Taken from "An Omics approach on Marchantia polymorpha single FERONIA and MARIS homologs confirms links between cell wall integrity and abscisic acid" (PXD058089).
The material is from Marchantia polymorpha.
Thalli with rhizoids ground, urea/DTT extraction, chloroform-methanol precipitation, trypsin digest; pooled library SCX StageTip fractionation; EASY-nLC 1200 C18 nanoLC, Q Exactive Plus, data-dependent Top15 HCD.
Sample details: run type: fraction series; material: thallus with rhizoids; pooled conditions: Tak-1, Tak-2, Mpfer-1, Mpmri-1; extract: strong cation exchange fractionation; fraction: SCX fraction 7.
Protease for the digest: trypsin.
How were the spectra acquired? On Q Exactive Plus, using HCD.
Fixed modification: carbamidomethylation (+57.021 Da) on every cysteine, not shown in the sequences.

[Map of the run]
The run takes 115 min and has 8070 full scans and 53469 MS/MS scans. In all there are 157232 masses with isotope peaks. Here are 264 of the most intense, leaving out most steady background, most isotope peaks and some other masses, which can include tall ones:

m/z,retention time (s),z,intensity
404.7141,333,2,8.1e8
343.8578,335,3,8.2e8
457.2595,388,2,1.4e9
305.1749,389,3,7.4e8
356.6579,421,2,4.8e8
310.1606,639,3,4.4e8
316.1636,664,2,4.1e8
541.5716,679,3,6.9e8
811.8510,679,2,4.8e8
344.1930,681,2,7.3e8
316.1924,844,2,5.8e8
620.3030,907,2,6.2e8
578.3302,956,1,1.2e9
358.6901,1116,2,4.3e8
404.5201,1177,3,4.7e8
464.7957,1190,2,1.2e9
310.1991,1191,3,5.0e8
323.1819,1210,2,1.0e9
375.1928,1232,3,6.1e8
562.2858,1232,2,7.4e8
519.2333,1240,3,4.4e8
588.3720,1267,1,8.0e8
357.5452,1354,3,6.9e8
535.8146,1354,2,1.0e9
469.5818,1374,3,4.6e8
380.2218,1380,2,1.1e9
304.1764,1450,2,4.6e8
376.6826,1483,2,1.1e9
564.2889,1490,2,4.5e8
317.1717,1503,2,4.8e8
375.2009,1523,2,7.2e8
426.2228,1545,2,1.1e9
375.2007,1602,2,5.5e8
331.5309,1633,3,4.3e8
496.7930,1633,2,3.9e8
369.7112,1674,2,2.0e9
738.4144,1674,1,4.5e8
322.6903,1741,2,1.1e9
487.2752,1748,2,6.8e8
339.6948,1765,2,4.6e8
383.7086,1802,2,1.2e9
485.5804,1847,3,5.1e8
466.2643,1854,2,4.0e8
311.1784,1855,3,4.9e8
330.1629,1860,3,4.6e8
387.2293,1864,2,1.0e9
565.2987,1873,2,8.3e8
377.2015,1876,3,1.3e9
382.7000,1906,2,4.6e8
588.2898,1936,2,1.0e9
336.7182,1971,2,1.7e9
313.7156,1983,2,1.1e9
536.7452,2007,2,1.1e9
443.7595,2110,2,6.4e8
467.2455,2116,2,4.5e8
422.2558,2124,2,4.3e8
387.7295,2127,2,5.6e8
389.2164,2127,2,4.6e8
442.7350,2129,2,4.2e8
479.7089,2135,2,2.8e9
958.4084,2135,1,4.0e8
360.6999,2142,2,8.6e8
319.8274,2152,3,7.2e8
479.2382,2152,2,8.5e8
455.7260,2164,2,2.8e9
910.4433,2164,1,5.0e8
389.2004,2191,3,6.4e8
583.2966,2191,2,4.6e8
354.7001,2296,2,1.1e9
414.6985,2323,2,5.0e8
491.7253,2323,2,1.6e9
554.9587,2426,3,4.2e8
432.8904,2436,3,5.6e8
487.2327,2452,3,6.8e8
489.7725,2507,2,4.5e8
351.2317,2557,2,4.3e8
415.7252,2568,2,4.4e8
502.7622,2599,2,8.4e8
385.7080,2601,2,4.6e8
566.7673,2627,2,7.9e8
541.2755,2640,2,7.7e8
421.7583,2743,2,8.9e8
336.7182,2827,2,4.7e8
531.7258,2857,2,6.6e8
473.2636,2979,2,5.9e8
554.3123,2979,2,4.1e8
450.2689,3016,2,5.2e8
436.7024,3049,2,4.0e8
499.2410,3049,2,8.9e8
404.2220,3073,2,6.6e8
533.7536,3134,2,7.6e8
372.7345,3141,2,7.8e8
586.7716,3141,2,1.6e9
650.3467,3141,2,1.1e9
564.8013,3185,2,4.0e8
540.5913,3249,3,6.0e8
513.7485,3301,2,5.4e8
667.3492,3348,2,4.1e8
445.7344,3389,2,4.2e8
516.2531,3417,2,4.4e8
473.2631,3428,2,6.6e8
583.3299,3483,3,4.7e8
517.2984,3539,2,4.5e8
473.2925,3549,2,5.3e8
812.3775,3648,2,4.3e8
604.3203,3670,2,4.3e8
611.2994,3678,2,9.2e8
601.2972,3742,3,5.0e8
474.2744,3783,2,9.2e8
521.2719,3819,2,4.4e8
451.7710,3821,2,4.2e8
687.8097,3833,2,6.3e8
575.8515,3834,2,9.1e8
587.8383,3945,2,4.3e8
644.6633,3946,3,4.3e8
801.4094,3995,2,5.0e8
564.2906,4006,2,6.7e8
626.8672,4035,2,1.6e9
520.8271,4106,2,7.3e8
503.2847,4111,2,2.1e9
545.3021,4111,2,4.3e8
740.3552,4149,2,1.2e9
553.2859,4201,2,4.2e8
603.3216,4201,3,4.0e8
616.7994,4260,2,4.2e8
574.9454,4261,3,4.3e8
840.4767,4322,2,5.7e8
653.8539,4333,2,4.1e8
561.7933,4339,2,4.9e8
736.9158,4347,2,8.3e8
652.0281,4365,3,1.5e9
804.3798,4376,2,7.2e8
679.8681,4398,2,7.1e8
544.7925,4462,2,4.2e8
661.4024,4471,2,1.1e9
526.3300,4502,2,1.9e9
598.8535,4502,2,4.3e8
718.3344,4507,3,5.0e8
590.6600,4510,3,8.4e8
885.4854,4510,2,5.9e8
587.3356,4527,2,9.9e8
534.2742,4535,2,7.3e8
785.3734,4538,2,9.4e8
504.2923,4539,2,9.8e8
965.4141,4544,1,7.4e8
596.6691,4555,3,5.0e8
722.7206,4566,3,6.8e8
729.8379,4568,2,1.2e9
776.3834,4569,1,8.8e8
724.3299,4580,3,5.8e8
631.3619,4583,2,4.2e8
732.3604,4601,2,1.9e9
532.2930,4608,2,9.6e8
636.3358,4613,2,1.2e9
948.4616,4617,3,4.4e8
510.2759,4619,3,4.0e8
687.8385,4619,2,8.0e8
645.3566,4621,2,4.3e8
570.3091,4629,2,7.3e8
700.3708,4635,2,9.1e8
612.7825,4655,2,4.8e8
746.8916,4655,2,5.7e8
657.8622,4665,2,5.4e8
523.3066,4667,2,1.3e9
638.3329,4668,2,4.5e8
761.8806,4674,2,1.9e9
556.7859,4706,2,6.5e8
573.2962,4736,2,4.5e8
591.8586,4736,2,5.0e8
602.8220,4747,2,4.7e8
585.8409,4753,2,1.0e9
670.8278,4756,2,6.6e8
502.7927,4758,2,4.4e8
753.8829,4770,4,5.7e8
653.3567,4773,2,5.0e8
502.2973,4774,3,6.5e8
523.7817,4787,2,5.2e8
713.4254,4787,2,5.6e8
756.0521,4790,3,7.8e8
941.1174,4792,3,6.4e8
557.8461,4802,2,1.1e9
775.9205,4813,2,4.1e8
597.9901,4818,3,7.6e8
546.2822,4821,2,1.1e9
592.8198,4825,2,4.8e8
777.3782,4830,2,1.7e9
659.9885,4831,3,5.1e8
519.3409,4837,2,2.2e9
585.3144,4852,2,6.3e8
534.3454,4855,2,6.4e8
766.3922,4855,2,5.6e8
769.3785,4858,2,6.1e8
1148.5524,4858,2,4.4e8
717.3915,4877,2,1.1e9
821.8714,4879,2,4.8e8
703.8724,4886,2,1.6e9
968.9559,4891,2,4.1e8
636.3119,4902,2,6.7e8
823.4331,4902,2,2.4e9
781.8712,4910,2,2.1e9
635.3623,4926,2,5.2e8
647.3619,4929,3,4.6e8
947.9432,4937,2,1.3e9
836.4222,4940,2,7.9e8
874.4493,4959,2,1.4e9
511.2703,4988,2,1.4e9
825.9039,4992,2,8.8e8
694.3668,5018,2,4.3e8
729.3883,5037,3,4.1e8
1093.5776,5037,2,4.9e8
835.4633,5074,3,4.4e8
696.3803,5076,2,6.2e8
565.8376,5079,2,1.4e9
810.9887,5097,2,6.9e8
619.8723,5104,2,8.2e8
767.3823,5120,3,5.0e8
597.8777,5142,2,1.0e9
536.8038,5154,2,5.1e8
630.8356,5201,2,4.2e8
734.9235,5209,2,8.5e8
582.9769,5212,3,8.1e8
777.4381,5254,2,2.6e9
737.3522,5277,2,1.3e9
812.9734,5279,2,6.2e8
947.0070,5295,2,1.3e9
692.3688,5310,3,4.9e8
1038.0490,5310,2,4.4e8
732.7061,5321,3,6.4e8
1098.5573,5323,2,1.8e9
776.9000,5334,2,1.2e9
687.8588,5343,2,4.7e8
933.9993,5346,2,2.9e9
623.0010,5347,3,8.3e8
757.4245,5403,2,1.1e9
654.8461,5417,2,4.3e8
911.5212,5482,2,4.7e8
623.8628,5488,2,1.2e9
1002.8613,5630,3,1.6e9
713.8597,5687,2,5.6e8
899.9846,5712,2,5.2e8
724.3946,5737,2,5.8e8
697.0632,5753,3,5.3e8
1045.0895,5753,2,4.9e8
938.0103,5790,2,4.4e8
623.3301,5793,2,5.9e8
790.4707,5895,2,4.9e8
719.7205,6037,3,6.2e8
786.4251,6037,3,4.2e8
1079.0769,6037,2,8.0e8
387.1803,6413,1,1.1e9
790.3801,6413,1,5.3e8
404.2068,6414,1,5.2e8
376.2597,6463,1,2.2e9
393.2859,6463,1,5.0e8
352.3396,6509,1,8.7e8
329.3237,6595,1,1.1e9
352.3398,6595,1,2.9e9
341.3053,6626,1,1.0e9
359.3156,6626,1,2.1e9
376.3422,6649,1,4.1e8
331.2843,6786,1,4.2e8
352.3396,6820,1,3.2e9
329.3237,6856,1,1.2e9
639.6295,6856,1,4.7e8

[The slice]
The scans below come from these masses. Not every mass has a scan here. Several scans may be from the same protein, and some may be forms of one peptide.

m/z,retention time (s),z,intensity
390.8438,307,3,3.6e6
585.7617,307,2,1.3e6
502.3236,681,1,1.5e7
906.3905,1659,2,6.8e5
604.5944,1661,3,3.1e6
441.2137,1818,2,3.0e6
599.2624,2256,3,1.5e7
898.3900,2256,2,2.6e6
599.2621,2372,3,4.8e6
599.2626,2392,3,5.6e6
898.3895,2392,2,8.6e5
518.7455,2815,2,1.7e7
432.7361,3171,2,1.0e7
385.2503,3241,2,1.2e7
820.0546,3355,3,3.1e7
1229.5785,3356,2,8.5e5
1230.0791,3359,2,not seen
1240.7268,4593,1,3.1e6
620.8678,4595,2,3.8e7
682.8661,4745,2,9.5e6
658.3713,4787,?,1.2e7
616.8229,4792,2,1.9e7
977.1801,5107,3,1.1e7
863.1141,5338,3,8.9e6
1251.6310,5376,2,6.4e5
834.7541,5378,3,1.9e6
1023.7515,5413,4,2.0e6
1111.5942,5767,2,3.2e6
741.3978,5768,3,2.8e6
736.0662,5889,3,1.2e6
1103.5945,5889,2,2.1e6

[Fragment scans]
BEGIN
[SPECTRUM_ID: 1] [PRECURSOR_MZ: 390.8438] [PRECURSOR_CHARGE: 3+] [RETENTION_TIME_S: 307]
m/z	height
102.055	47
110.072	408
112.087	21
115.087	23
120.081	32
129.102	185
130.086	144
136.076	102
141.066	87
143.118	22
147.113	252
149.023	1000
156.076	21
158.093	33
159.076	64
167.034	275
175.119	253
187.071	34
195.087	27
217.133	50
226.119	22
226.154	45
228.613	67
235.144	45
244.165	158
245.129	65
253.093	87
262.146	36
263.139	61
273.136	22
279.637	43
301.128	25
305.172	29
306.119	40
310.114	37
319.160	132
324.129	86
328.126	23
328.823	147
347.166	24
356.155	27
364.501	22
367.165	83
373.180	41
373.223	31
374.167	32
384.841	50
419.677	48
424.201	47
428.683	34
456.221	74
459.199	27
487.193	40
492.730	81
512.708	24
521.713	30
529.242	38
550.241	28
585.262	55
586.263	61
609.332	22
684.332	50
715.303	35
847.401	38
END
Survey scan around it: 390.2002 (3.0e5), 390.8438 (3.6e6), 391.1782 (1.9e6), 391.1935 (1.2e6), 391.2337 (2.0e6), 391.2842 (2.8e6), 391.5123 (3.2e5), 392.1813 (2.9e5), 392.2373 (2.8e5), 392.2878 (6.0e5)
Peptide: ADHYVEHGDK
How sure: 99%
What each peak is: 102.06: imm E, 110.07: imm H, 129.10: y(1)-H2O, 130.09: y(1)-NH3, 136.08: imm Y, 147.11: y(1), 159.08: a(2), 187.07: b(2), 228.61: y(4)++, 306.12: b(3)-H2O, 310.11: int HGD, 319.16: y(3), 324.13: b(3), 328.82: y(8)+++, 367.17: y(9)+++, 384.84: precursor-H2O+++, 424.20: y(7)++, 456.22: y(4), 459.20: a(4), 487.19: b(4), 492.73: y(8)++, 512.71: b(9)++, 529.24: int HYVE, 550.24: y(9)++, 585.26: y(5), 586.26: b(5), 684.33: y(6), 715.30: b(6), 847.40: y(7)

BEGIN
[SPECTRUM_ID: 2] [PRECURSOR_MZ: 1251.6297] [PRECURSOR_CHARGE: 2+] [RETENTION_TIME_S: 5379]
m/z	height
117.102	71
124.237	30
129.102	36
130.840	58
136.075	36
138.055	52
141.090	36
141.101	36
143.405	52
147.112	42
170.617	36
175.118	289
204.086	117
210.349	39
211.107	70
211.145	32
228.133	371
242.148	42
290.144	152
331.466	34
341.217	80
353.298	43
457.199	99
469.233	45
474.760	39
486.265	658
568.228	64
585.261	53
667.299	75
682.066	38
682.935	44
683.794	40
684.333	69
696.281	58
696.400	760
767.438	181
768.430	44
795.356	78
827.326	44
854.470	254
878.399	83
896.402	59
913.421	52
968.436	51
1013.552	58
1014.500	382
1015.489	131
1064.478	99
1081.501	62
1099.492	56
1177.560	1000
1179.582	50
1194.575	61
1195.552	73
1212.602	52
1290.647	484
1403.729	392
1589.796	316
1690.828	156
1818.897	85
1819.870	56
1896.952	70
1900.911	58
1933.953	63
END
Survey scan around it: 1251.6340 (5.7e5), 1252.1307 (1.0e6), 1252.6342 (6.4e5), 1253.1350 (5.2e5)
Peptide: VQLNNDQTWLIYCSAPLPVDR
How sure: 99%
What each peak is: 136.08: imm Y, 175.12: y(1), 211.11: b(2)-NH3, 211.15: int PL, 228.13: b(2), 242.15: int QL, 290.14: y(2), 341.22: b(3), 457.20: int LNND, 469.23: y(4)-NH3, 486.27: y(4), 667.30: b(6)-NH3, 684.33: b(6), 696.40: y(6), 767.44: y(7), 795.36: b(7)-NH3, 854.47: y(8), 896.40: b(8)-NH3, 1014.50: y(9), 1015.49: y(17)-H2O++, 1177.56: y(10), 1194.58: b(10)-H2O, 1212.60: b(10), 1290.65: y(11), 1403.73: y(12), 1589.80: y(13), 1818.90: y(15), 1933.95: y(16)

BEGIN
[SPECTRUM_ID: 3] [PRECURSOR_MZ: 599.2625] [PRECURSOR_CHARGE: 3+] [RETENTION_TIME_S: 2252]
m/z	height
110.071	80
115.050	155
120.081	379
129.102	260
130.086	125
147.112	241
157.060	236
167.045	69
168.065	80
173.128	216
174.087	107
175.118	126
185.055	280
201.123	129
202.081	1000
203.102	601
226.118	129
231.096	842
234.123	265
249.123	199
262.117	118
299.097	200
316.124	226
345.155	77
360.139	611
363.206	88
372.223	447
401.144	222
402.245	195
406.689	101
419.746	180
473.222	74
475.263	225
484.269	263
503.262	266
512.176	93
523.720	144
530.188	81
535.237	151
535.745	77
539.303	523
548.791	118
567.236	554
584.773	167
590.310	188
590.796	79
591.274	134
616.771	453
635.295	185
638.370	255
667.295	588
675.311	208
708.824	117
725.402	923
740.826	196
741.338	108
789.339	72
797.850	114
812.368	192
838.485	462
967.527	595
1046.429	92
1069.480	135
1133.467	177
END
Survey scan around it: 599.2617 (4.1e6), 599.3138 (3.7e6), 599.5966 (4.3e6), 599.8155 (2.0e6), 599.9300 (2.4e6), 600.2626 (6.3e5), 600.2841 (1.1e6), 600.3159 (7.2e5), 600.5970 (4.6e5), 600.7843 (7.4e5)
Peptide: SNNFTVSSM[+15.9949]HGDMPQK
How sure: 99%
What each peak is: 110.07: imm H, 120.08: imm F, 129.10: y(1)-H2O, 130.09: y(1)-NH3, 147.11: y(1), 174.09: a(2), 185.06: b(2)-NH3, 202.08: b(2), 299.10: b(3)-NH3, 316.12: b(3), 372.22: y(3), 406.69: y(7)++, 503.26: y(4), 523.72: y(9)++, 535.24: y(10)-CH4SO++, 567.24: y(10)++, 584.77: y(11)-CH4SO++, 616.77: y(11)++, 635.30: y(12)-CH4SO++, 667.30: y(12)++, 675.31: y(6), 740.83: y(13)++, 789.34: y(14)-NH3++, 797.85: y(14)++, 812.37: y(7), 1046.43: y(9), 1133.47: y(10)

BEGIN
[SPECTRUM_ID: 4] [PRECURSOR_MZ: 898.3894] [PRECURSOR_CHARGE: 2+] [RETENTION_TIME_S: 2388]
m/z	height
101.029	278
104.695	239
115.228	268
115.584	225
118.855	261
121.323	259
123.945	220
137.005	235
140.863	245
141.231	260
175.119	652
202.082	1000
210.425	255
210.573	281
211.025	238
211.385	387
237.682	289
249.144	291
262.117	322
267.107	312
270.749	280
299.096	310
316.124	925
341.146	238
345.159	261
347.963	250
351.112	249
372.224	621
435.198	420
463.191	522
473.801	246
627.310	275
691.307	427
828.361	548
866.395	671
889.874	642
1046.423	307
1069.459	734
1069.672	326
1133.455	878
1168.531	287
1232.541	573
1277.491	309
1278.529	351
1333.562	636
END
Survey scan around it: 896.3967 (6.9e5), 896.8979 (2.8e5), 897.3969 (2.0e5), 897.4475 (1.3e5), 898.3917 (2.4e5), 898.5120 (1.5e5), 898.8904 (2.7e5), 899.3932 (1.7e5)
Same neutral mass as scan 3, at another charge, but 2 min later. A modification may sit on another residue here, which would move the fragments between the two sites. Shared peaks include that scan's b(2), b(3), y(3), y(9) and y(10).
Peptide: SNNFTVSSMHGDM[+15.9949]PQK
How sure: 99%
What each peak is: 202.08: b(2), 262.12: int NF, 299.10: b(3)-NH3, 316.12: b(3), 372.22: y(3), 435.20: a(4), 463.19: b(4), 627.31: y(6)-CH4SO, 691.31: y(6), 828.36: y(7), 889.87: precursor-NH3++, 1046.42: y(9), 1133.46: y(10), 1168.53: y(11)-CH4SO, 1232.54: y(11), 1333.56: y(12)

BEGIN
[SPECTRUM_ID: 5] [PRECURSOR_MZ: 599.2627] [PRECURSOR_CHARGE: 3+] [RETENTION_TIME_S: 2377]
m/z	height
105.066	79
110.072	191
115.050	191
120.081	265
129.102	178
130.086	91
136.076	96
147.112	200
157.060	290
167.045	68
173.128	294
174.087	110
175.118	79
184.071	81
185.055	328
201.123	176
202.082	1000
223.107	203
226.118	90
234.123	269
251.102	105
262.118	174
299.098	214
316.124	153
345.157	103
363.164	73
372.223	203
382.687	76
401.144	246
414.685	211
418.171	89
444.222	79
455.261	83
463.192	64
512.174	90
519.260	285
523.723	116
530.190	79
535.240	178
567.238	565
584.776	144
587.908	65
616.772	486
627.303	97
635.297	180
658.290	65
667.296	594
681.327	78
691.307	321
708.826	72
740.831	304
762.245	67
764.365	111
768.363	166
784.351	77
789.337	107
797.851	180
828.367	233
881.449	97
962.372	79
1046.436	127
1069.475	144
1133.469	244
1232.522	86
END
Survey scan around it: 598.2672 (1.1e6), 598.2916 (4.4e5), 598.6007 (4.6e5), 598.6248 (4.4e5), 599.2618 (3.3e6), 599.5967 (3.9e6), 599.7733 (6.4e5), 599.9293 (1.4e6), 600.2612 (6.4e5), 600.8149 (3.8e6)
Same precursor as scan 3, but 2 min later. A modification may sit on another residue here, which would move the fragments between the two sites. Shared peaks include that scan's y(9), y(9)++, y(10), y(10)++, y(11)++, y(12)++, y(13)++ and y(14)++.
Peptide: SNNFTVSSMHGDM[+15.9949]PQK
How sure: 99%
What each peak is: 110.07: imm H, 120.08: imm F, 129.10: y(1)-H2O, 130.09: y(1)-NH3, 147.11: y(1), 173.13: int TV-CO, 174.09: a(2), 184.07: b(2)-H2O, 185.06: b(2)-NH3, 201.12: int TV, 202.08: b(2), 226.12: int PQ, 234.12: int NF-CO, 262.12: int NF, 299.10: b(3)-NH3, 316.12: b(3), 345.16: int NFT-H2O, 363.16: int NFT, 372.22: y(3), 382.69: y(7)-CH4SO++, 414.69: y(7)++, 455.26: y(4)-CH4SO, 463.19: b(4), 519.26: y(4), 523.72: y(9)++, 535.24: y(10)-CH4SO++, 567.24: y(10)++, 584.78: y(11)-CH4SO++, 616.77: y(11)++, 635.30: y(12)-CH4SO++, 658.29: y(12)-H2O++, 667.30: y(12)++, 691.31: y(6), 708.83: y(13)-CH4SO++, 740.83: y(13)++, 764.37: y(7)-CH4SO, 789.34: y(14)-NH3++, 797.85: y(14)++, 828.37: y(7), 1046.44: y(9), 1069.48: y(10)-CH4SO, 1133.47: y(10)

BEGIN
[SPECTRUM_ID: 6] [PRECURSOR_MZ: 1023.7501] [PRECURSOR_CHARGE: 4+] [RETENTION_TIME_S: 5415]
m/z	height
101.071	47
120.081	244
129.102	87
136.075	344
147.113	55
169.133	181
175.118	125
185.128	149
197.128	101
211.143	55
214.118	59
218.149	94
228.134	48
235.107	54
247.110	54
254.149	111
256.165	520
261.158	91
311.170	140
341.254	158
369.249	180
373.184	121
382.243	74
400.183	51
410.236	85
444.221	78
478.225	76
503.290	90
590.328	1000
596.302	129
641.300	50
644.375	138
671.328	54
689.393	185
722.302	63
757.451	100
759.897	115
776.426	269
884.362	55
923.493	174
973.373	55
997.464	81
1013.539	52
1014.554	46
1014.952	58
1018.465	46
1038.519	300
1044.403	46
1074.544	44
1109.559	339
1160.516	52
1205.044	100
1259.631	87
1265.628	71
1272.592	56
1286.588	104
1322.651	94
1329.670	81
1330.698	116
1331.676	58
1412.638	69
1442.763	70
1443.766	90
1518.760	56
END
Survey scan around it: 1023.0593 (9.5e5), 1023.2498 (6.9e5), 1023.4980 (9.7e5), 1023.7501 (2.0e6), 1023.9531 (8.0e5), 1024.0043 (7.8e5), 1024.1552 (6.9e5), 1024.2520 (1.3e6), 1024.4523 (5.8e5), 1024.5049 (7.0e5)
Peptide: IAALPSGNATDSNEAYLDQYKDAYPVGGVADFSVPFQAK isolated at M+2
How sure: 90%
What each peak is: 101.07: imm Q, 120.08: imm F, 129.10: y(1)-H2O, 136.08: imm Y, 147.11: y(1), 169.13: int PV-CO, 185.13: b(2), 197.13: int PV, 211.14: int LP, 214.12: int VGG, 218.15: y(2), 228.13: int GVA, 235.11: int AY, 254.15: int PVG, 256.17: b(3), 311.17: int PVGG, 341.25: a(4), 369.25: b(4), 373.18: int PFQ, 410.24: int PVGGV, 444.22: int PFQA, 478.23: int YKDA, 590.33: y(5), 596.30: y(11)-NH3++, 689.39: y(6), 759.90: y(15)++, 776.43: y(7), 923.49: y(8), 1038.52: y(9), 1109.56: y(10), 1205.04: b(23)++, 1286.59: b(24)++, 1322.65: y(13)

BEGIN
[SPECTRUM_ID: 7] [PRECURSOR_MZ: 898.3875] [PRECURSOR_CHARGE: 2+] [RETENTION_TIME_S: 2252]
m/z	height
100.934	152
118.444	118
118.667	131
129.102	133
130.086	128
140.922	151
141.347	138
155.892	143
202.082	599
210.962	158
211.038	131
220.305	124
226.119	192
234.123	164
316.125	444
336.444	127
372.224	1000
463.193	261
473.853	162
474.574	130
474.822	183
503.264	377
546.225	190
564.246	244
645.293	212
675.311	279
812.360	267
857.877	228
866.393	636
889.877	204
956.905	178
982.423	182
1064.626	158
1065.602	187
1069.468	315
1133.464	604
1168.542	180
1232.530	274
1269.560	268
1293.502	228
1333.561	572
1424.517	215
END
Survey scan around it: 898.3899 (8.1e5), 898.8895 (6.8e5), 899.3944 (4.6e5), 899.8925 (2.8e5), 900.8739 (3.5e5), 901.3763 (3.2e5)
Same precursor as scan 4, but 2 min earlier. A modification may sit on another residue here, which would move the fragments between the two sites. Shared peaks include scan 4's b(2), b(3), b(4), y(3), y(10), y(11) and y(12).
Peptide: SNNFTVSSM[+15.9949]HGDMPQK
How sure: 99%
What each peak is: 129.10: y(1)-H2O, 130.09: y(1)-NH3, 202.08: b(2), 226.12: int PQ, 316.13: b(3), 372.22: y(3), 463.19: b(4), 503.26: y(4), 546.23: b(5)-H2O, 564.25: b(5), 645.29: b(6)-H2O, 675.31: y(6), 812.36: y(7), 866.39: precursor-CH4SO++, 889.88: precursor-NH3++, 1069.47: y(10)-CH4SO, 1133.46: y(10), 1168.54: y(11)-CH4SO, 1232.53: y(11), 1293.50: b(12), 1333.56: y(12)

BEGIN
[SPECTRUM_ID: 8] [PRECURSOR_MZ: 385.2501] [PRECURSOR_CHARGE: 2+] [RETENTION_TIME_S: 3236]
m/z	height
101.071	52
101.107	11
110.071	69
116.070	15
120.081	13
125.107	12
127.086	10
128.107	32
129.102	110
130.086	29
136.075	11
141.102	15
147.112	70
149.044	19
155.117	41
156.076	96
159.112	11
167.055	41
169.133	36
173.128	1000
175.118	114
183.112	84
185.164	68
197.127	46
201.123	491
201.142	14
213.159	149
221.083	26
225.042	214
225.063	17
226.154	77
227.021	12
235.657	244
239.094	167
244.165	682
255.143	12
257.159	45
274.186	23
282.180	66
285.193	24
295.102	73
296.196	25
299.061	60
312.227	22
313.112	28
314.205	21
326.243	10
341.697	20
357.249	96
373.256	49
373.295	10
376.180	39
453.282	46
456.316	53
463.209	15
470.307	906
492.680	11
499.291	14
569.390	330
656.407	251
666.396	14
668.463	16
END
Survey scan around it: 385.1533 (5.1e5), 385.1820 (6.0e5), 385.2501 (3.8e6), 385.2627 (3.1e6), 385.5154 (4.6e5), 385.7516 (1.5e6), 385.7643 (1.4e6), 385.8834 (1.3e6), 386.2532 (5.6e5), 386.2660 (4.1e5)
Peptide: LSVPVVR
How sure: 95%
What each peak is: 169.13: int VP-CO, 173.13: a(2), 175.12: y(1), 183.11: b(2)-H2O, 197.13: int VP, 201.12: b(2), 235.66: y(4)++, 257.16: y(2)-NH3, 274.19: y(2), 282.18: b(3)-H2O, 285.19: y(5)++, 296.20: int VPV, 373.26: y(3), 453.28: y(4)-NH3, 470.31: y(4), 656.41: y(6)

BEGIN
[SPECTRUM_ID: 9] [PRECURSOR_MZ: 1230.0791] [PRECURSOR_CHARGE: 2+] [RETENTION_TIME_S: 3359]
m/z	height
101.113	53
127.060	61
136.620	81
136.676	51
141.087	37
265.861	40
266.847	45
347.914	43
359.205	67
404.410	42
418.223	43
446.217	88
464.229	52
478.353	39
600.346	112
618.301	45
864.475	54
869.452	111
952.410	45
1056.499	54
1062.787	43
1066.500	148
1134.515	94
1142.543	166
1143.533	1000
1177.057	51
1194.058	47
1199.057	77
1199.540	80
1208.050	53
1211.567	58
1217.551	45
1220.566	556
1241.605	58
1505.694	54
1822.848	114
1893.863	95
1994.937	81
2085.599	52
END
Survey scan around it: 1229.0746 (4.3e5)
Peptide: ATPGHTAGCVTYVSGEGPDQISPR isolated at M+2
How sure: 90%
What each peak is: 359.21: y(3), 446.22: b(5)-H2O, 464.23: b(5), 600.35: y(5), 618.30: b(7)-H2O, 869.45: y(8), 1134.52: y(22)-NH3++, 1142.54: y(11), 1220.57: precursor-NH3++, 1241.61: y(12), 1505.69: y(14)

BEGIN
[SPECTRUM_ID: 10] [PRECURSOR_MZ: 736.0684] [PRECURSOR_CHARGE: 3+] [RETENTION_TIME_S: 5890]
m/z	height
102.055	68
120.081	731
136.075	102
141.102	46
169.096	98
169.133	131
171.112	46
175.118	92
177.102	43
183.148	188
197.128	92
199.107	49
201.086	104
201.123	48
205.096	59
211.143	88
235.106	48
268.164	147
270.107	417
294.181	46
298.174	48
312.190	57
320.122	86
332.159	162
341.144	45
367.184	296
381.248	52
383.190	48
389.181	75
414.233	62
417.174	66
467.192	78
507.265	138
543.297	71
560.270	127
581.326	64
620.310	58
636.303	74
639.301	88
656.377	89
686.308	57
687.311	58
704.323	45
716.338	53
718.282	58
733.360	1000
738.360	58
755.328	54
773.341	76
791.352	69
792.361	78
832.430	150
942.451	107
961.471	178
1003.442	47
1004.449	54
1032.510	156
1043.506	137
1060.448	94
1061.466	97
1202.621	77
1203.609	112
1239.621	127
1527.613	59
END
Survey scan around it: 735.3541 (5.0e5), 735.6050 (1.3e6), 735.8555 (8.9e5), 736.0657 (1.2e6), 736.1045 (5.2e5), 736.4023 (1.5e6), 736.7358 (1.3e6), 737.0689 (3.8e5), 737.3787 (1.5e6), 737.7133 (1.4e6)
Peptide: LGIQMLPITPVTGFVFTDEK
How sure: 90%
What each peak is: 102.06: imm E, 120.08: imm F, 171.11: b(2), 294.18: int PIT-H2O, 298.17: int TPV, 312.19: int PIT, 543.30: b(5), 620.31: y(11)++, 639.30: y(5), 656.38: b(6), 738.36: y(6), 942.45: y(8), 1043.51: y(9), 1239.62: y(11)

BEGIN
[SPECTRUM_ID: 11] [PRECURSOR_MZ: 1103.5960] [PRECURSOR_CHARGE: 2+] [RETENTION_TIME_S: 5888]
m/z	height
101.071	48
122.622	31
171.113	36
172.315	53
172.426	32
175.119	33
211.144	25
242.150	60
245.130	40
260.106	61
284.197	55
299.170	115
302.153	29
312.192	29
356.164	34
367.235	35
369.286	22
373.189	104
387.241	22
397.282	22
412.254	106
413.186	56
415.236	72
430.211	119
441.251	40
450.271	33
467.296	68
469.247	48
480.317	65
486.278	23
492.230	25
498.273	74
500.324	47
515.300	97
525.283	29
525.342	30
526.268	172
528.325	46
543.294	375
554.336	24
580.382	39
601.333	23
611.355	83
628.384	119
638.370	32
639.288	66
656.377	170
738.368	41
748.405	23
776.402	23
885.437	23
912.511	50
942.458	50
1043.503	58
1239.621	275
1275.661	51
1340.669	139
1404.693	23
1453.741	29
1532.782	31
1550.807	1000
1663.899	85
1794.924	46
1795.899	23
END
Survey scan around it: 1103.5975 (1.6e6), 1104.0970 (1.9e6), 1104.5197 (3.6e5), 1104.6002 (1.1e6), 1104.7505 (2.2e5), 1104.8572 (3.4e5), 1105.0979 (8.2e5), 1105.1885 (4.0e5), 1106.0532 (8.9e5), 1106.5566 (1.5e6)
Same neutral mass as scan 10, in a different charge state and at about the same time. Shared peaks include scan 10's b(2), b(5), b(6), y(6), y(8), y(9) and y(11).
Peptide: LGIQMLPITPVTGFVFTDEK
How sure: 99%
What each peak is: 101.07: imm Q, 171.11: b(2), 211.14: int LP, 242.15: int IQ, 245.13: int ML, 260.11: int QM, 284.20: b(3), 299.17: int GIQ, 312.19: int PIT, 373.19: int IQM, 412.25: b(4), 430.21: int GIQM, 492.23: y(4), 515.30: a(5), 525.28: b(5)-H2O, 526.27: b(5)-NH3, 543.29: b(5), 601.33: int PVTGFV, 628.38: a(6), 638.37: b(6)-H2O, 656.38: b(6), 738.37: y(6), 885.44: y(7), 942.46: y(8), 1043.50: y(9), 1239.62: y(11), 1340.67: y(12), 1453.74: y(13), 1532.78: y(14)-H2O, 1550.81: y(14), 1663.90: y(15), 1794.92: y(16)

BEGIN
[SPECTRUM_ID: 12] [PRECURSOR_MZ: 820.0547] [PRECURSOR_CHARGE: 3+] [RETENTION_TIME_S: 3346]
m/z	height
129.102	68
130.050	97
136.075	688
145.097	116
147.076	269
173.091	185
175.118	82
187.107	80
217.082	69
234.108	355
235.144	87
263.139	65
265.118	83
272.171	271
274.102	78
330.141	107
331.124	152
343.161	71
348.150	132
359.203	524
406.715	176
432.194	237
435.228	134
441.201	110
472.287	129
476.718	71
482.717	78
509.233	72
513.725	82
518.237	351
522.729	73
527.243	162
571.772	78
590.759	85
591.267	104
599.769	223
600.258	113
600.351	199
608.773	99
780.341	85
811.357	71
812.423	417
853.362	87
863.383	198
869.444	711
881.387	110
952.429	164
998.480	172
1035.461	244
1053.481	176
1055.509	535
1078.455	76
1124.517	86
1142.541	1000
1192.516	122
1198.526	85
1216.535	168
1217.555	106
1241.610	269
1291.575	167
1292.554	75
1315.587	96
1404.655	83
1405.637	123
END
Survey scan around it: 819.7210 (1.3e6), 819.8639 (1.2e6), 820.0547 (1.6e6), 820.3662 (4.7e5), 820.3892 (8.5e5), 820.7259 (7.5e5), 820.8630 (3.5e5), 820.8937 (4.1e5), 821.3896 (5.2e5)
Peptide: ATPGHTAGCVTYVSGEGPDQISPR isolated at M+1
How sure: 99%
What each peak is: 136.08: imm Y, 145.10: a(2), 173.09: b(2), 175.12: y(1), 187.11: int VS, 235.14: int YV-CO, 263.14: int YV, 265.12: int TY, 272.17: y(2), 274.10: int SGE, 331.12: int SGEG, 359.20: y(3), 406.72: y(7)++, 435.23: y(8)++, 472.29: y(4), 476.72: b(10)++, 518.24: b(11)-H2O++, 527.24: b(11)++, 571.77: y(11)++, 599.77: b(12)-H2O++, 600.35: y(5), 608.77: b(12)++, 812.42: y(7), 853.36: b(9), 869.44: y(8), 952.43: b(10), 998.48: y(9), 1035.46: b(11)-H2O, 1053.48: b(11), 1055.51: y(10), 1142.54: y(11), 1198.53: b(12)-H2O, 1216.54: b(12), 1241.61: y(12)

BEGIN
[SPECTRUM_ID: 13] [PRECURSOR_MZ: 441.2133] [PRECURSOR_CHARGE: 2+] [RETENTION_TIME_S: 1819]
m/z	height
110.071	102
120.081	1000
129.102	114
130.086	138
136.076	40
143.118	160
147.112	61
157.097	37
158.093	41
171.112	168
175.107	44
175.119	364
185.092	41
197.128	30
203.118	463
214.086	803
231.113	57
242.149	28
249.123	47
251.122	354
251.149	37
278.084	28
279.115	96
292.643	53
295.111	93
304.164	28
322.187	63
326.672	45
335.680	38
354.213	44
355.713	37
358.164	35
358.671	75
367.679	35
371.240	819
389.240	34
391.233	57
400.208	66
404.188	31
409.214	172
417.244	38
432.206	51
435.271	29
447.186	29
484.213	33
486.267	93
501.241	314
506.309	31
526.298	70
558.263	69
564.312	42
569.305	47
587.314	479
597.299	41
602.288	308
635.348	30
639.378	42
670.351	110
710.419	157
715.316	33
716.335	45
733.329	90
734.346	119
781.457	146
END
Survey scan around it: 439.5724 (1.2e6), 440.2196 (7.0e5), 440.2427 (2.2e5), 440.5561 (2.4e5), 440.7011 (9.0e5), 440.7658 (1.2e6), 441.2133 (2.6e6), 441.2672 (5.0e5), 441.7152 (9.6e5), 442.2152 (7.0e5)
Peptide: FM[+15.9949]TDPVR
How sure: 99%
What each peak is: 120.08: imm F, 158.09: y(1)-NH3, 175.12: y(1), 231.11: b(2)-CH4SO, 295.11: b(2), 335.68: y(6)-CH4SO++, 354.21: y(3)-NH3, 358.67: y(6)-H2O++, 367.68: y(6)++, 371.24: y(3), 409.21: precursor-CH4SO++, 432.21: precursor-H2O++, 447.19: b(4)-CH4SO, 486.27: y(4), 569.31: y(5)-H2O, 587.31: y(5), 670.35: y(6)-CH4SO, 716.34: y(6)-H2O, 734.35: y(6)
Probable co-eluting peptide: VAALHLEK/2 at m/z 440.77, with 147.11: y(1), 171.11: b(2), 242.15: b(3), 389.24: y(3), 526.30: y(4), 639.38: y(5), 710.42: y(6), 781.46: y(7)

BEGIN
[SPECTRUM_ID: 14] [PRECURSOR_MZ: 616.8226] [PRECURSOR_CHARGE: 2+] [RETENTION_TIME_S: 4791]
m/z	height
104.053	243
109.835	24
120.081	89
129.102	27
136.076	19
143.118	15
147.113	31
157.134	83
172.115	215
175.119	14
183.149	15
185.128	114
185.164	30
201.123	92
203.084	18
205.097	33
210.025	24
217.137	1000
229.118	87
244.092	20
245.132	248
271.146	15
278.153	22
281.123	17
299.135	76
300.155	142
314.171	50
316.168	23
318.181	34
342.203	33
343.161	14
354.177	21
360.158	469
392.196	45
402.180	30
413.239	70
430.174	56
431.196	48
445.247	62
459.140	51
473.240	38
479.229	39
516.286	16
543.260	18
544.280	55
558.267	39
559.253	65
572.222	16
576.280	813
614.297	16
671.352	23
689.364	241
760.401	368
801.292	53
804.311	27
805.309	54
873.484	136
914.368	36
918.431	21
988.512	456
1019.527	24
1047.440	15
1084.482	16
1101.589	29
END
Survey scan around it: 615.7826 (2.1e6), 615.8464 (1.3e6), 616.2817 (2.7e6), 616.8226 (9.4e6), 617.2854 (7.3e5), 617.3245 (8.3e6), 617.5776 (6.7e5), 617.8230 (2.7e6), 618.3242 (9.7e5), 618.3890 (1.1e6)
Peptide: MIDIALPSNMK
How sure: 99%
What each peak is: 104.05: imm M, 129.10: y(1)-H2O, 147.11: y(1), 157.13: int IA-CO, 185.13: int IA, 201.12: int ID-CO, 217.14: a(2), 229.12: int ID, 245.13: b(2), 278.15: y(2), 281.12: int PSN-H2O, 299.14: int PSN, 300.16: int DIA, 342.20: int IDI, 360.16: b(3), 392.20: y(3), 413.24: int IDIA, 430.17: int PSNM, 445.25: a(4), 473.24: b(4), 479.23: y(4), 516.29: a(5), 544.28: b(5), 558.27: y(5)-H2O, 559.25: y(5)-NH3, 576.28: y(5), 671.35: y(6)-H2O, 689.36: y(6), 760.40: y(7), 873.48: y(8), 988.51: y(9), 1101.59: y(10)

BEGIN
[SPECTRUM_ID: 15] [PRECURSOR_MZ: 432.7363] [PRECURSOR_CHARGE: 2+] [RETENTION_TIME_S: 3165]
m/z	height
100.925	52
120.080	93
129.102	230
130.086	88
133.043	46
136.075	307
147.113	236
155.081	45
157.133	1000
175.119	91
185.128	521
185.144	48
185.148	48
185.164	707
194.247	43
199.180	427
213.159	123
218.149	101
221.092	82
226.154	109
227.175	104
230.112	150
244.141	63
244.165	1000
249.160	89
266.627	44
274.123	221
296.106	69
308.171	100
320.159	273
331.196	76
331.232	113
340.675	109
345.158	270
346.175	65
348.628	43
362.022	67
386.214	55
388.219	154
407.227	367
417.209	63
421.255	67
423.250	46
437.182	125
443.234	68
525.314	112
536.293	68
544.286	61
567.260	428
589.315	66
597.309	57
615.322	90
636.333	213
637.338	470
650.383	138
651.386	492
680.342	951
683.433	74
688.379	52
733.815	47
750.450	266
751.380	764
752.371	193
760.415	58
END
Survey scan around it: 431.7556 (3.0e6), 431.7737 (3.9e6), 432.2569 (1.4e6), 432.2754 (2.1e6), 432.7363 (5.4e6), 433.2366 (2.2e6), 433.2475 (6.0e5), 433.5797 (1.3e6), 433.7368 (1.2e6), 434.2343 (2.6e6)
Peptide: LAICYPK
How sure: 99%
What each peak is: 129.10: y(1)-H2O, 130.09: y(1)-NH3, 133.04: imm C(cam), 136.08: imm Y, 147.11: y(1), 157.13: a(2), 185.13: b(2), 226.15: y(2)-H2O, 244.17: y(2), 274.12: int IC, 340.68: y(5)++, 345.16: int AIC, 407.23: y(3), 437.18: int ICY, 567.26: y(4), 680.34: y(5), 751.38: y(6)
Probable co-eluting peptide: VNSGIVIATGPGGR/3 at m/z 433.25, with 175.12: y(1), 386.21: y(4), 443.23: y(5), 544.29: y(6), 615.32: y(7)

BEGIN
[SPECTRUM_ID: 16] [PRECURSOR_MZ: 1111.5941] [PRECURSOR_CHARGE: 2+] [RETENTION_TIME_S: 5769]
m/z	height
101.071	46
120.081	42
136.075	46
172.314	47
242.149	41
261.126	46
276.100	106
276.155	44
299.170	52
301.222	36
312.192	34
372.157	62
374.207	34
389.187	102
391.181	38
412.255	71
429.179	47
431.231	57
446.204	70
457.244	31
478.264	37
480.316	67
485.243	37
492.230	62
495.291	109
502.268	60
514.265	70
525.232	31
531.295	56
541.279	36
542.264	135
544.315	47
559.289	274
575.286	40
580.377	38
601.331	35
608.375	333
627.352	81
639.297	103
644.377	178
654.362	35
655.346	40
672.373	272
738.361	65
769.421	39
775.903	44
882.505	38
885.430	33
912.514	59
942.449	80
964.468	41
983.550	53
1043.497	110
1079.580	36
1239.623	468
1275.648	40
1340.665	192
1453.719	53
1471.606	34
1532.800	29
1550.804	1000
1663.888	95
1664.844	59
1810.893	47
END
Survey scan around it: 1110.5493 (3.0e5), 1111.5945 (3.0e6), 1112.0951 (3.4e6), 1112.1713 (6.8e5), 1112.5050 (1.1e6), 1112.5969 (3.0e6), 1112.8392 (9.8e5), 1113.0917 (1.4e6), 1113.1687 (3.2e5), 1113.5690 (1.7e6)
Against scan 10, the neutral mass is about 15.99 Da heavier. Shared peaks include that scan's y(5), y(6), y(8), y(9) and y(11). Moved by the same mass: scan 10's b(5) to 559.29, b(6) to 672.37.
Peptide: LGIQM[+15.9949]LPITPVTGFVFTDEK
How sure: 99%
What each peak is: 101.07: imm Q, 120.08: imm F, 242.15: int IQ, 261.13: int M[+15.9949]L, 276.10: int QM[+15.9949], 276.16: y(2), 299.17: int GIQ, 312.19: int PIT, 389.19: int IQM[+15.9949], 391.18: y(3), 412.26: b(4), 446.20: int GIQM[+15.9949], 492.23: y(4), 495.29: b(5)-CH4SO, 502.27: int IQM[+15.9949]L, 531.30: a(5), 541.28: b(5)-H2O, 542.26: b(5)-NH3, 559.29: b(5), 601.33: int PVTGFV, 608.38: b(6)-CH4SO, 639.30: y(5), 644.38: a(6), 654.36: b(6)-H2O, 655.35: b(6)-NH3, 672.37: b(6), 738.36: y(6), 769.42: b(7), 775.90: y(14)++, 882.51: b(8), 885.43: y(7), 942.45: y(8), 983.55: b(9), 1043.50: y(9), 1239.62: y(11), 1340.67: y(12), 1532.80: y(14)-H2O, 1550.80: y(14), 1663.89: y(15)

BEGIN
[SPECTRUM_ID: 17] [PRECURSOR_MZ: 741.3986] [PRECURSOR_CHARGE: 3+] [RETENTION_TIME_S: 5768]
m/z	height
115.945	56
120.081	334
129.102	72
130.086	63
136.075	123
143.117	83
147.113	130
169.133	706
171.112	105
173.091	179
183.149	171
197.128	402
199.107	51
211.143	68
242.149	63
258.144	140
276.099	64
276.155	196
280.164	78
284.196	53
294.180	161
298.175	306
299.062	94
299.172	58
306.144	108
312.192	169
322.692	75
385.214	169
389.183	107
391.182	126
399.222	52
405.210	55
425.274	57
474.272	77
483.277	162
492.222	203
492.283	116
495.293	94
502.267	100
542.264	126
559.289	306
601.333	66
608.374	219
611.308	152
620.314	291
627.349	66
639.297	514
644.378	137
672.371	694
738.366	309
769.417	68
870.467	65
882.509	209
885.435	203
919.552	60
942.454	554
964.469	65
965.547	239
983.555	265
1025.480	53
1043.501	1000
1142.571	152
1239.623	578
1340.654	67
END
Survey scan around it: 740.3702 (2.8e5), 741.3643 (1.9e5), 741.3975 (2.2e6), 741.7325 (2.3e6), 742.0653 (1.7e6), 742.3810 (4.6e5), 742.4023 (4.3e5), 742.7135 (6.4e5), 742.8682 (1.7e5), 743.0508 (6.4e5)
Same neutral mass as scan 16, at another charge and at about the same time. Recurring here: scan 16's y(2), y(3), y(5), y(6), y(7), y(8), y(9) and y(11).
Peptide: LGIQM[+15.9949]LPITPVTGFVFTDEK
How sure: 99%
What each peak is: 120.08: imm F, 129.10: y(1)-H2O, 130.09: y(1)-NH3, 143.12: a(2), 147.11: y(1), 169.13: int PV-CO, 171.11: b(2), 183.15: int LP-CO, 197.13: int PV, 199.11: int TP, 211.14: int LP, 242.15: int IQ, 258.14: y(2)-H2O, 276.10: int QM[+15.9949], 276.16: y(2), 280.16: int TPV-H2O, 284.20: b(3), 294.18: int PIT-H2O, 298.18: int TPV, 299.17: int GIQ, 306.14: int TGF, 312.19: int PIT, 389.18: int IQM[+15.9949], 391.18: y(3), 399.22: int TPVT, 405.21: int VTGF, 425.27: int LPIT, 495.29: b(5)-CH4SO, 502.27: int IQM[+15.9949]L, 542.26: b(5)-NH3, 559.29: b(5), 601.33: int PVTGFV, 608.37: b(6)-CH4SO, 611.31: y(11)-H2O++, 620.31: y(11)++, 639.30: y(5), 644.38: a(6), 672.37: b(6), 738.37: y(6), 882.51: b(8), 885.44: y(7), 919.55: b(9)-CH4SO, 942.45: y(8), 965.55: b(9)-H2O, 983.56: b(9), 1043.50: y(9), 1142.57: y(10), 1239.62: y(11)

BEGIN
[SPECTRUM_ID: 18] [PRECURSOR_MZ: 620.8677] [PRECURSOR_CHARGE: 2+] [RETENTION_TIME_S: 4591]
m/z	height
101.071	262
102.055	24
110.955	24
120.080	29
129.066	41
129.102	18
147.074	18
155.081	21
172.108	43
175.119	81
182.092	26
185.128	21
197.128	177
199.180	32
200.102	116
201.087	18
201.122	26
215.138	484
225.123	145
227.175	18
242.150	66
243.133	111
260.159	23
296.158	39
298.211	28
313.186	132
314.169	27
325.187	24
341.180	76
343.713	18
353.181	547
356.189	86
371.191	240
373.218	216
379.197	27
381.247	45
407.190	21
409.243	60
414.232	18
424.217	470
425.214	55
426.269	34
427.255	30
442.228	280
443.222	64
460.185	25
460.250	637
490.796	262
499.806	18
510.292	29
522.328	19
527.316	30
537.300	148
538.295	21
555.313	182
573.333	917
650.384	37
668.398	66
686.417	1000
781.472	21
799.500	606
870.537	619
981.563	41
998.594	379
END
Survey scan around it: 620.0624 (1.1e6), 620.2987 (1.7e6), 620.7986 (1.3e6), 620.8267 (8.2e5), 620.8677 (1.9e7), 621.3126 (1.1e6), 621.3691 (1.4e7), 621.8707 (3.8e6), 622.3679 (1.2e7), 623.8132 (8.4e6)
Peptide: EIQALILSPTR
How sure: 99%
What each peak is: 101.07: imm Q, 102.06: a(1), 172.11: int QA-CO, 175.12: y(1), 185.13: int AL, 199.18: int LI-CO, 200.10: int QA, 201.12: int LS, 215.14: a(2), 225.12: b(2)-H2O, 227.18: int LI, 242.15: int IQ, 243.13: b(2), 298.21: int ALI, 313.19: int IQA, 343.71: y(6)++, 353.18: b(3)-H2O, 356.19: y(3)-NH3, 371.19: b(3), 373.22: y(3), 414.23: a(4), 424.22: b(4)-H2O, 426.27: int IQAL, 427.26: y(8)-NH3++, 442.23: b(4), 443.22: y(4)-NH3, 460.25: y(4), 490.80: y(9)-H2O++, 499.81: y(9)++, 527.32: a(5), 537.30: b(5)-H2O, 555.31: b(5), 573.33: y(5), 650.38: b(6)-H2O, 668.40: b(6), 686.42: y(6), 781.47: b(7), 799.50: y(7), 870.54: y(8), 981.56: y(9)-NH3, 998.59: y(9)

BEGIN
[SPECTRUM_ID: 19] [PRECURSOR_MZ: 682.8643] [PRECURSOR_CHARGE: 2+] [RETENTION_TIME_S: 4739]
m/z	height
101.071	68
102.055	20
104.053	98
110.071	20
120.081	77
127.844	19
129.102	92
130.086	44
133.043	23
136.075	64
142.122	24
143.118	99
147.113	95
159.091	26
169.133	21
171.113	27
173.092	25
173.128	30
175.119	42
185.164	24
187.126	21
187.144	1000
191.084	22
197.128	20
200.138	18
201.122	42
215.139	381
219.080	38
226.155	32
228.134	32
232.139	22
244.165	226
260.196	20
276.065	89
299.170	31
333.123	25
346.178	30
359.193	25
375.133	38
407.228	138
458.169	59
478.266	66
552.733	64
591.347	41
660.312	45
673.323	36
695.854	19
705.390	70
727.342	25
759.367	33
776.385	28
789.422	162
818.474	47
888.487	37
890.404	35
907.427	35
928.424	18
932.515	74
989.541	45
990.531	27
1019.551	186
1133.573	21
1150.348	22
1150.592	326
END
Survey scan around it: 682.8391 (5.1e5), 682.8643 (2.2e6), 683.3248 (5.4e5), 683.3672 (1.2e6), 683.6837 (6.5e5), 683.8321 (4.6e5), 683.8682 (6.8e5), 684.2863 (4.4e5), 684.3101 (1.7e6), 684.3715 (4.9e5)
Peptide: TIMSNLNLAYPK
How sure: 99%
What each peak is: 104.05: imm M, 129.10: y(1)-H2O, 130.09: y(1)-NH3, 136.08: imm Y, 147.11: y(1), 187.14: a(2), 191.08: int MS-CO, 197.13: b(2)-H2O, 200.14: int NL-CO, 215.14: b(2), 219.08: int MS, 226.16: y(2)-H2O, 228.13: int NL, 244.17: y(2), 299.17: int NLA, 333.12: int MSN, 346.18: b(3), 407.23: y(3), 478.27: y(4), 591.35: y(5), 705.39: y(6), 818.47: y(7), 932.52: y(8), 1019.55: y(9), 1133.57: y(10)-NH3, 1150.59: y(10)

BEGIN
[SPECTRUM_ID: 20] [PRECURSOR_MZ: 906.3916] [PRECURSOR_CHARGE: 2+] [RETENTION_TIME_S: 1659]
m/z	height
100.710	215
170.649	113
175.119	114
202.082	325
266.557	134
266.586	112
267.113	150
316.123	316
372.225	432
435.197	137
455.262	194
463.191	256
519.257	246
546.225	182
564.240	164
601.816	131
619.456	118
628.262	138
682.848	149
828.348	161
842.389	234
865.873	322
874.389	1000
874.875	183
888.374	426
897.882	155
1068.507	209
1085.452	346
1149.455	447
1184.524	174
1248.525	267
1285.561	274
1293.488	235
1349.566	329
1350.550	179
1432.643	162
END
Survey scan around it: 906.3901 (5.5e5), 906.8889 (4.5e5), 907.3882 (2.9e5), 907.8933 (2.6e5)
Relative to scan 5, the neutral mass is about 16.00 Da heavier. The peaks in common include scan 5's b(2), b(3), b(4), y(3) and y(4). Shifted by that mass: that scan's y(10) to 1149.46.
Peptide: SNNFTVSSM[+15.9949]HGDM[+15.9949]PQK
How sure: 90%
What each peak is: 202.08: b(2), 316.12: b(3), 372.23: y(3), 435.20: a(4), 455.26: y(4)-CH4SO, 463.19: b(4), 519.26: y(4), 546.23: b(5)-H2O, 564.24: b(5), 874.39: precursor-CH4SO++, 897.88: precursor-NH3++, 1149.46: y(10), 1184.52: y(11)-CH4SO, 1248.53: y(11), 1349.57: y(12), 1432.64: y(13)-CH4SO

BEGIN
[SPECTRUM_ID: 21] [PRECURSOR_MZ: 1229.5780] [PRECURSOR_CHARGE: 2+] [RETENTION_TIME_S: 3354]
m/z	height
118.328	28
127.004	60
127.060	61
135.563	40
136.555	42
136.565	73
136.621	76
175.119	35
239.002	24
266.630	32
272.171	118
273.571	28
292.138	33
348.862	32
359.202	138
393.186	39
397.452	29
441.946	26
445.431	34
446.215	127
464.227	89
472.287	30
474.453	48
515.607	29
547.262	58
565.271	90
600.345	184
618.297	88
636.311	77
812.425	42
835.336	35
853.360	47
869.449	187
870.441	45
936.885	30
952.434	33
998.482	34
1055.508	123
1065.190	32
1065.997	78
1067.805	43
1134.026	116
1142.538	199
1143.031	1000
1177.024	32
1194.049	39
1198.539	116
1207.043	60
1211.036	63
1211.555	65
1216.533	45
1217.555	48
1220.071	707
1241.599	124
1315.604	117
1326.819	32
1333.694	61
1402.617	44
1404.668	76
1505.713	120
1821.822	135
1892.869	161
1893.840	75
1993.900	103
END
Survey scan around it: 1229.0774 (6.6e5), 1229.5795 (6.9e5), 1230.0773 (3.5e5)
Peptide: ATPGHTAGCVTYVSGEGPDQISPR isolated at M+1
How sure: 99%
What each peak is: 175.12: y(1), 272.17: y(2), 292.14: int PGH, 359.20: y(3), 393.19: int TPGH, 446.22: b(5)-H2O, 464.23: b(5), 472.29: y(4), 547.26: b(6)-H2O, 565.27: b(6), 600.35: y(5), 618.30: b(7)-H2O, 636.31: b(7), 812.43: y(7), 835.34: b(9)-H2O, 853.36: b(9), 869.45: y(8), 952.43: b(10), 998.48: y(9), 1055.51: y(10), 1066.00: y(20)++, 1134.03: y(22)-H2O++, 1142.54: y(11), 1143.03: y(22)++, 1198.54: b(12)-H2O, 1216.53: b(12), 1220.07: precursor-H2O++, 1241.60: y(12), 1315.60: b(13), 1402.62: b(14), 1404.67: y(13), 1505.71: y(14), 1821.82: y(17), 1892.87: y(18), 1993.90: y(19)

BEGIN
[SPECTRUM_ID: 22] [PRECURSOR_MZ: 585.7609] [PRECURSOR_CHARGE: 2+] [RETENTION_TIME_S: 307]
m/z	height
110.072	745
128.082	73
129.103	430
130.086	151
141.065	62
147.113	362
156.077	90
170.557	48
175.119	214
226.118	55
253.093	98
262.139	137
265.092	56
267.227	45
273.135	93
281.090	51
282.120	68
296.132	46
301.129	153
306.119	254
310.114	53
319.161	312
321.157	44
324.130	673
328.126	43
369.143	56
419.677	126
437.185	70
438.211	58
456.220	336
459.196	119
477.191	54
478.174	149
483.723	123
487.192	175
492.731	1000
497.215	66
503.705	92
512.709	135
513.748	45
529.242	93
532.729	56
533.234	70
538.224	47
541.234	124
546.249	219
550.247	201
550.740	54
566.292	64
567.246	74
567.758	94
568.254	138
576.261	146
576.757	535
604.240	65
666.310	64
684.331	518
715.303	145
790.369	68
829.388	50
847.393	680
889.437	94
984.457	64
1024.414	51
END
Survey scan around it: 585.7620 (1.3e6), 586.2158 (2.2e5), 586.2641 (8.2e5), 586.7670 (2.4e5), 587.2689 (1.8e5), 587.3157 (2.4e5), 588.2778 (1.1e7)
Same neutral mass as scan 1, at another charge and at about the same time. The peaks in common include scan 1's b(9)++, y(1), y(3), y(4), y(6), y(7), y(8)++ and y(9)++.
Peptide: ADHYVEHGDK
How sure: 99%
What each peak is: 110.07: imm H, 129.10: y(1)-H2O, 130.09: y(1)-NH3, 147.11: y(1), 253.09: int DH, 262.14: y(2), 273.14: int HY-CO, 296.13: a(3), 301.13: int HY, 306.12: b(3)-H2O, 310.11: int HGD, 319.16: y(3), 324.13: b(3), 438.21: y(4)-H2O, 456.22: y(4), 459.20: a(4), 483.72: y(8)-H2O++, 487.19: b(4), 492.73: y(8)++, 503.71: b(9)-H2O++, 512.71: b(9)++, 529.24: int HYVE, 541.23: y(9)-H2O++, 550.25: y(9)++, 568.25: b(5)-H2O, 576.76: precursor-H2O++, 684.33: y(6), 715.30: b(6), 829.39: y(7)-H2O, 847.39: y(7), 984.46: y(8), 1024.41: b(9)

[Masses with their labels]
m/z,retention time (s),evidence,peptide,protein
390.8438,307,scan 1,ADHYVEHGDK,persulfide dioxygenase (A0AAF6AUB9)
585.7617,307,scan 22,ADHYVEHGDK,persulfide dioxygenase (A0AAF6AUB9)
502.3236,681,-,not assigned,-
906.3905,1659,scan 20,SNNFTVSSM[+15.9949]HGDM[+15.9949]PQK,RNA helicase (A0AAF6B849)
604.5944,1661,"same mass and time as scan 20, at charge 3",SNNFTVSSM[+15.9949]HGDM[+15.9949]PQK,RNA helicase (A0AAF6B849)
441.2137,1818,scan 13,FM[+15.9949]TDPVR,RNA helicase (A0AAF6B849)
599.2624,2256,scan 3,SNNFTVSSM[+15.9949]HGDMPQK,RNA helicase (A0AAF6B849)
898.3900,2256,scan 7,SNNFTVSSM[+15.9949]HGDMPQK,RNA helicase (A0AAF6B849)
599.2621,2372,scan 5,SNNFTVSSMHGDM[+15.9949]PQK,RNA helicase (A0AAF6B849)
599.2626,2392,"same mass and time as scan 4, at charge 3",SNNFTVSSMHGDM[+15.9949]PQK,RNA helicase (A0AAF6B849)
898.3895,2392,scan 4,SNNFTVSSMHGDM[+15.9949]PQK,RNA helicase (A0AAF6B849)
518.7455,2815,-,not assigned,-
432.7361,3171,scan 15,LAICYPK,"glucan endo-1,3-beta-D-glucosidase (A0A176WAW5)"
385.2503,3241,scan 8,LSVPVVR,"glucan endo-1,3-beta-D-glucosidase (A0A176WAW5)"
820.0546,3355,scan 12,ATPGHTAGCVTYVSGEGPDQISPR isolated at M+1,persulfide dioxygenase (A0AAF6AUB9)
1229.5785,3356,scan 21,ATPGHTAGCVTYVSGEGPDQISPR isolated at M+1,persulfide dioxygenase (A0AAF6AUB9)
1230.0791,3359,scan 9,ATPGHTAGCVTYVSGEGPDQISPR isolated at M+2,persulfide dioxygenase (A0AAF6AUB9)
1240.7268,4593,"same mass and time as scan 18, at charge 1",EIQALILSPTR,RNA helicase (A0AAF6B849)
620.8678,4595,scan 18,EIQALILSPTR,RNA helicase (A0AAF6B849)
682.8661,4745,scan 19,TIMSNLNLAYPK,persulfide dioxygenase (A0AAF6AUB9)
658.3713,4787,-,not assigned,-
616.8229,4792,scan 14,MIDIALPSNMK,persulfide dioxygenase (A0AAF6AUB9)
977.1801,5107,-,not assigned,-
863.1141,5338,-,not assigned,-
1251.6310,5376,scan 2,VQLNNDQTWLIYCSAPLPVDR,"glucan endo-1,3-beta-D-glucosidase (A0A176WAW5)"
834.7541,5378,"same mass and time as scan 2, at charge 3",VQLNNDQTWLIYCSAPLPVDR,"glucan endo-1,3-beta-D-glucosidase (A0A176WAW5)"
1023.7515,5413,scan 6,IAALPSGNATDSNEAYLDQYKDAYPVGGVADFSVPFQAK isolated at M+2,"glucan endo-1,3-beta-D-glucosidase (A0A176WAW5)"
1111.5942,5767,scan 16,LGIQM[+15.9949]LPITPVTGFVFTDEK,"glucan endo-1,3-beta-D-glucosidase (A0A176WAW5)"
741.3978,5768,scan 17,LGIQM[+15.9949]LPITPVTGFVFTDEK,"glucan endo-1,3-beta-D-glucosidase (A0A176WAW5)"
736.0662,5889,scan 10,LGIQMLPITPVTGFVFTDEK,"glucan endo-1,3-beta-D-glucosidase (A0A176WAW5)"
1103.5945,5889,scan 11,LGIQMLPITPVTGFVFTDEK,"glucan endo-1,3-beta-D-glucosidase (A0A176WAW5)"

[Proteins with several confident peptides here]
- Scans 1, 9, 12, 14, 19, 21 and 22: 4 peptides of persulfide dioxygenase (Mp_1g25920, A0AAF6AUB9). These scans cover residues 180-189, 201-224 and 300-322 of its 337 residues.
- Scans 2, 6, 8, 10, 11, 15, 16 and 17: 5 peptides of glucan endo-1,3-beta-D-glucosidase (AXG93_4295s1550, A0A176WAW5). These scans cover residues 196-202, 249-255, 291-311, 328-366 and 704-723 of its 788 residues.
- Scans 3, 4, 5, 7, 13, 18 and 20: 3 peptides of RNA helicase (Mp_4g09540, A0AAF6B849). These scans cover residues 105-115, 231-237 and 298-313 of its 410 residues.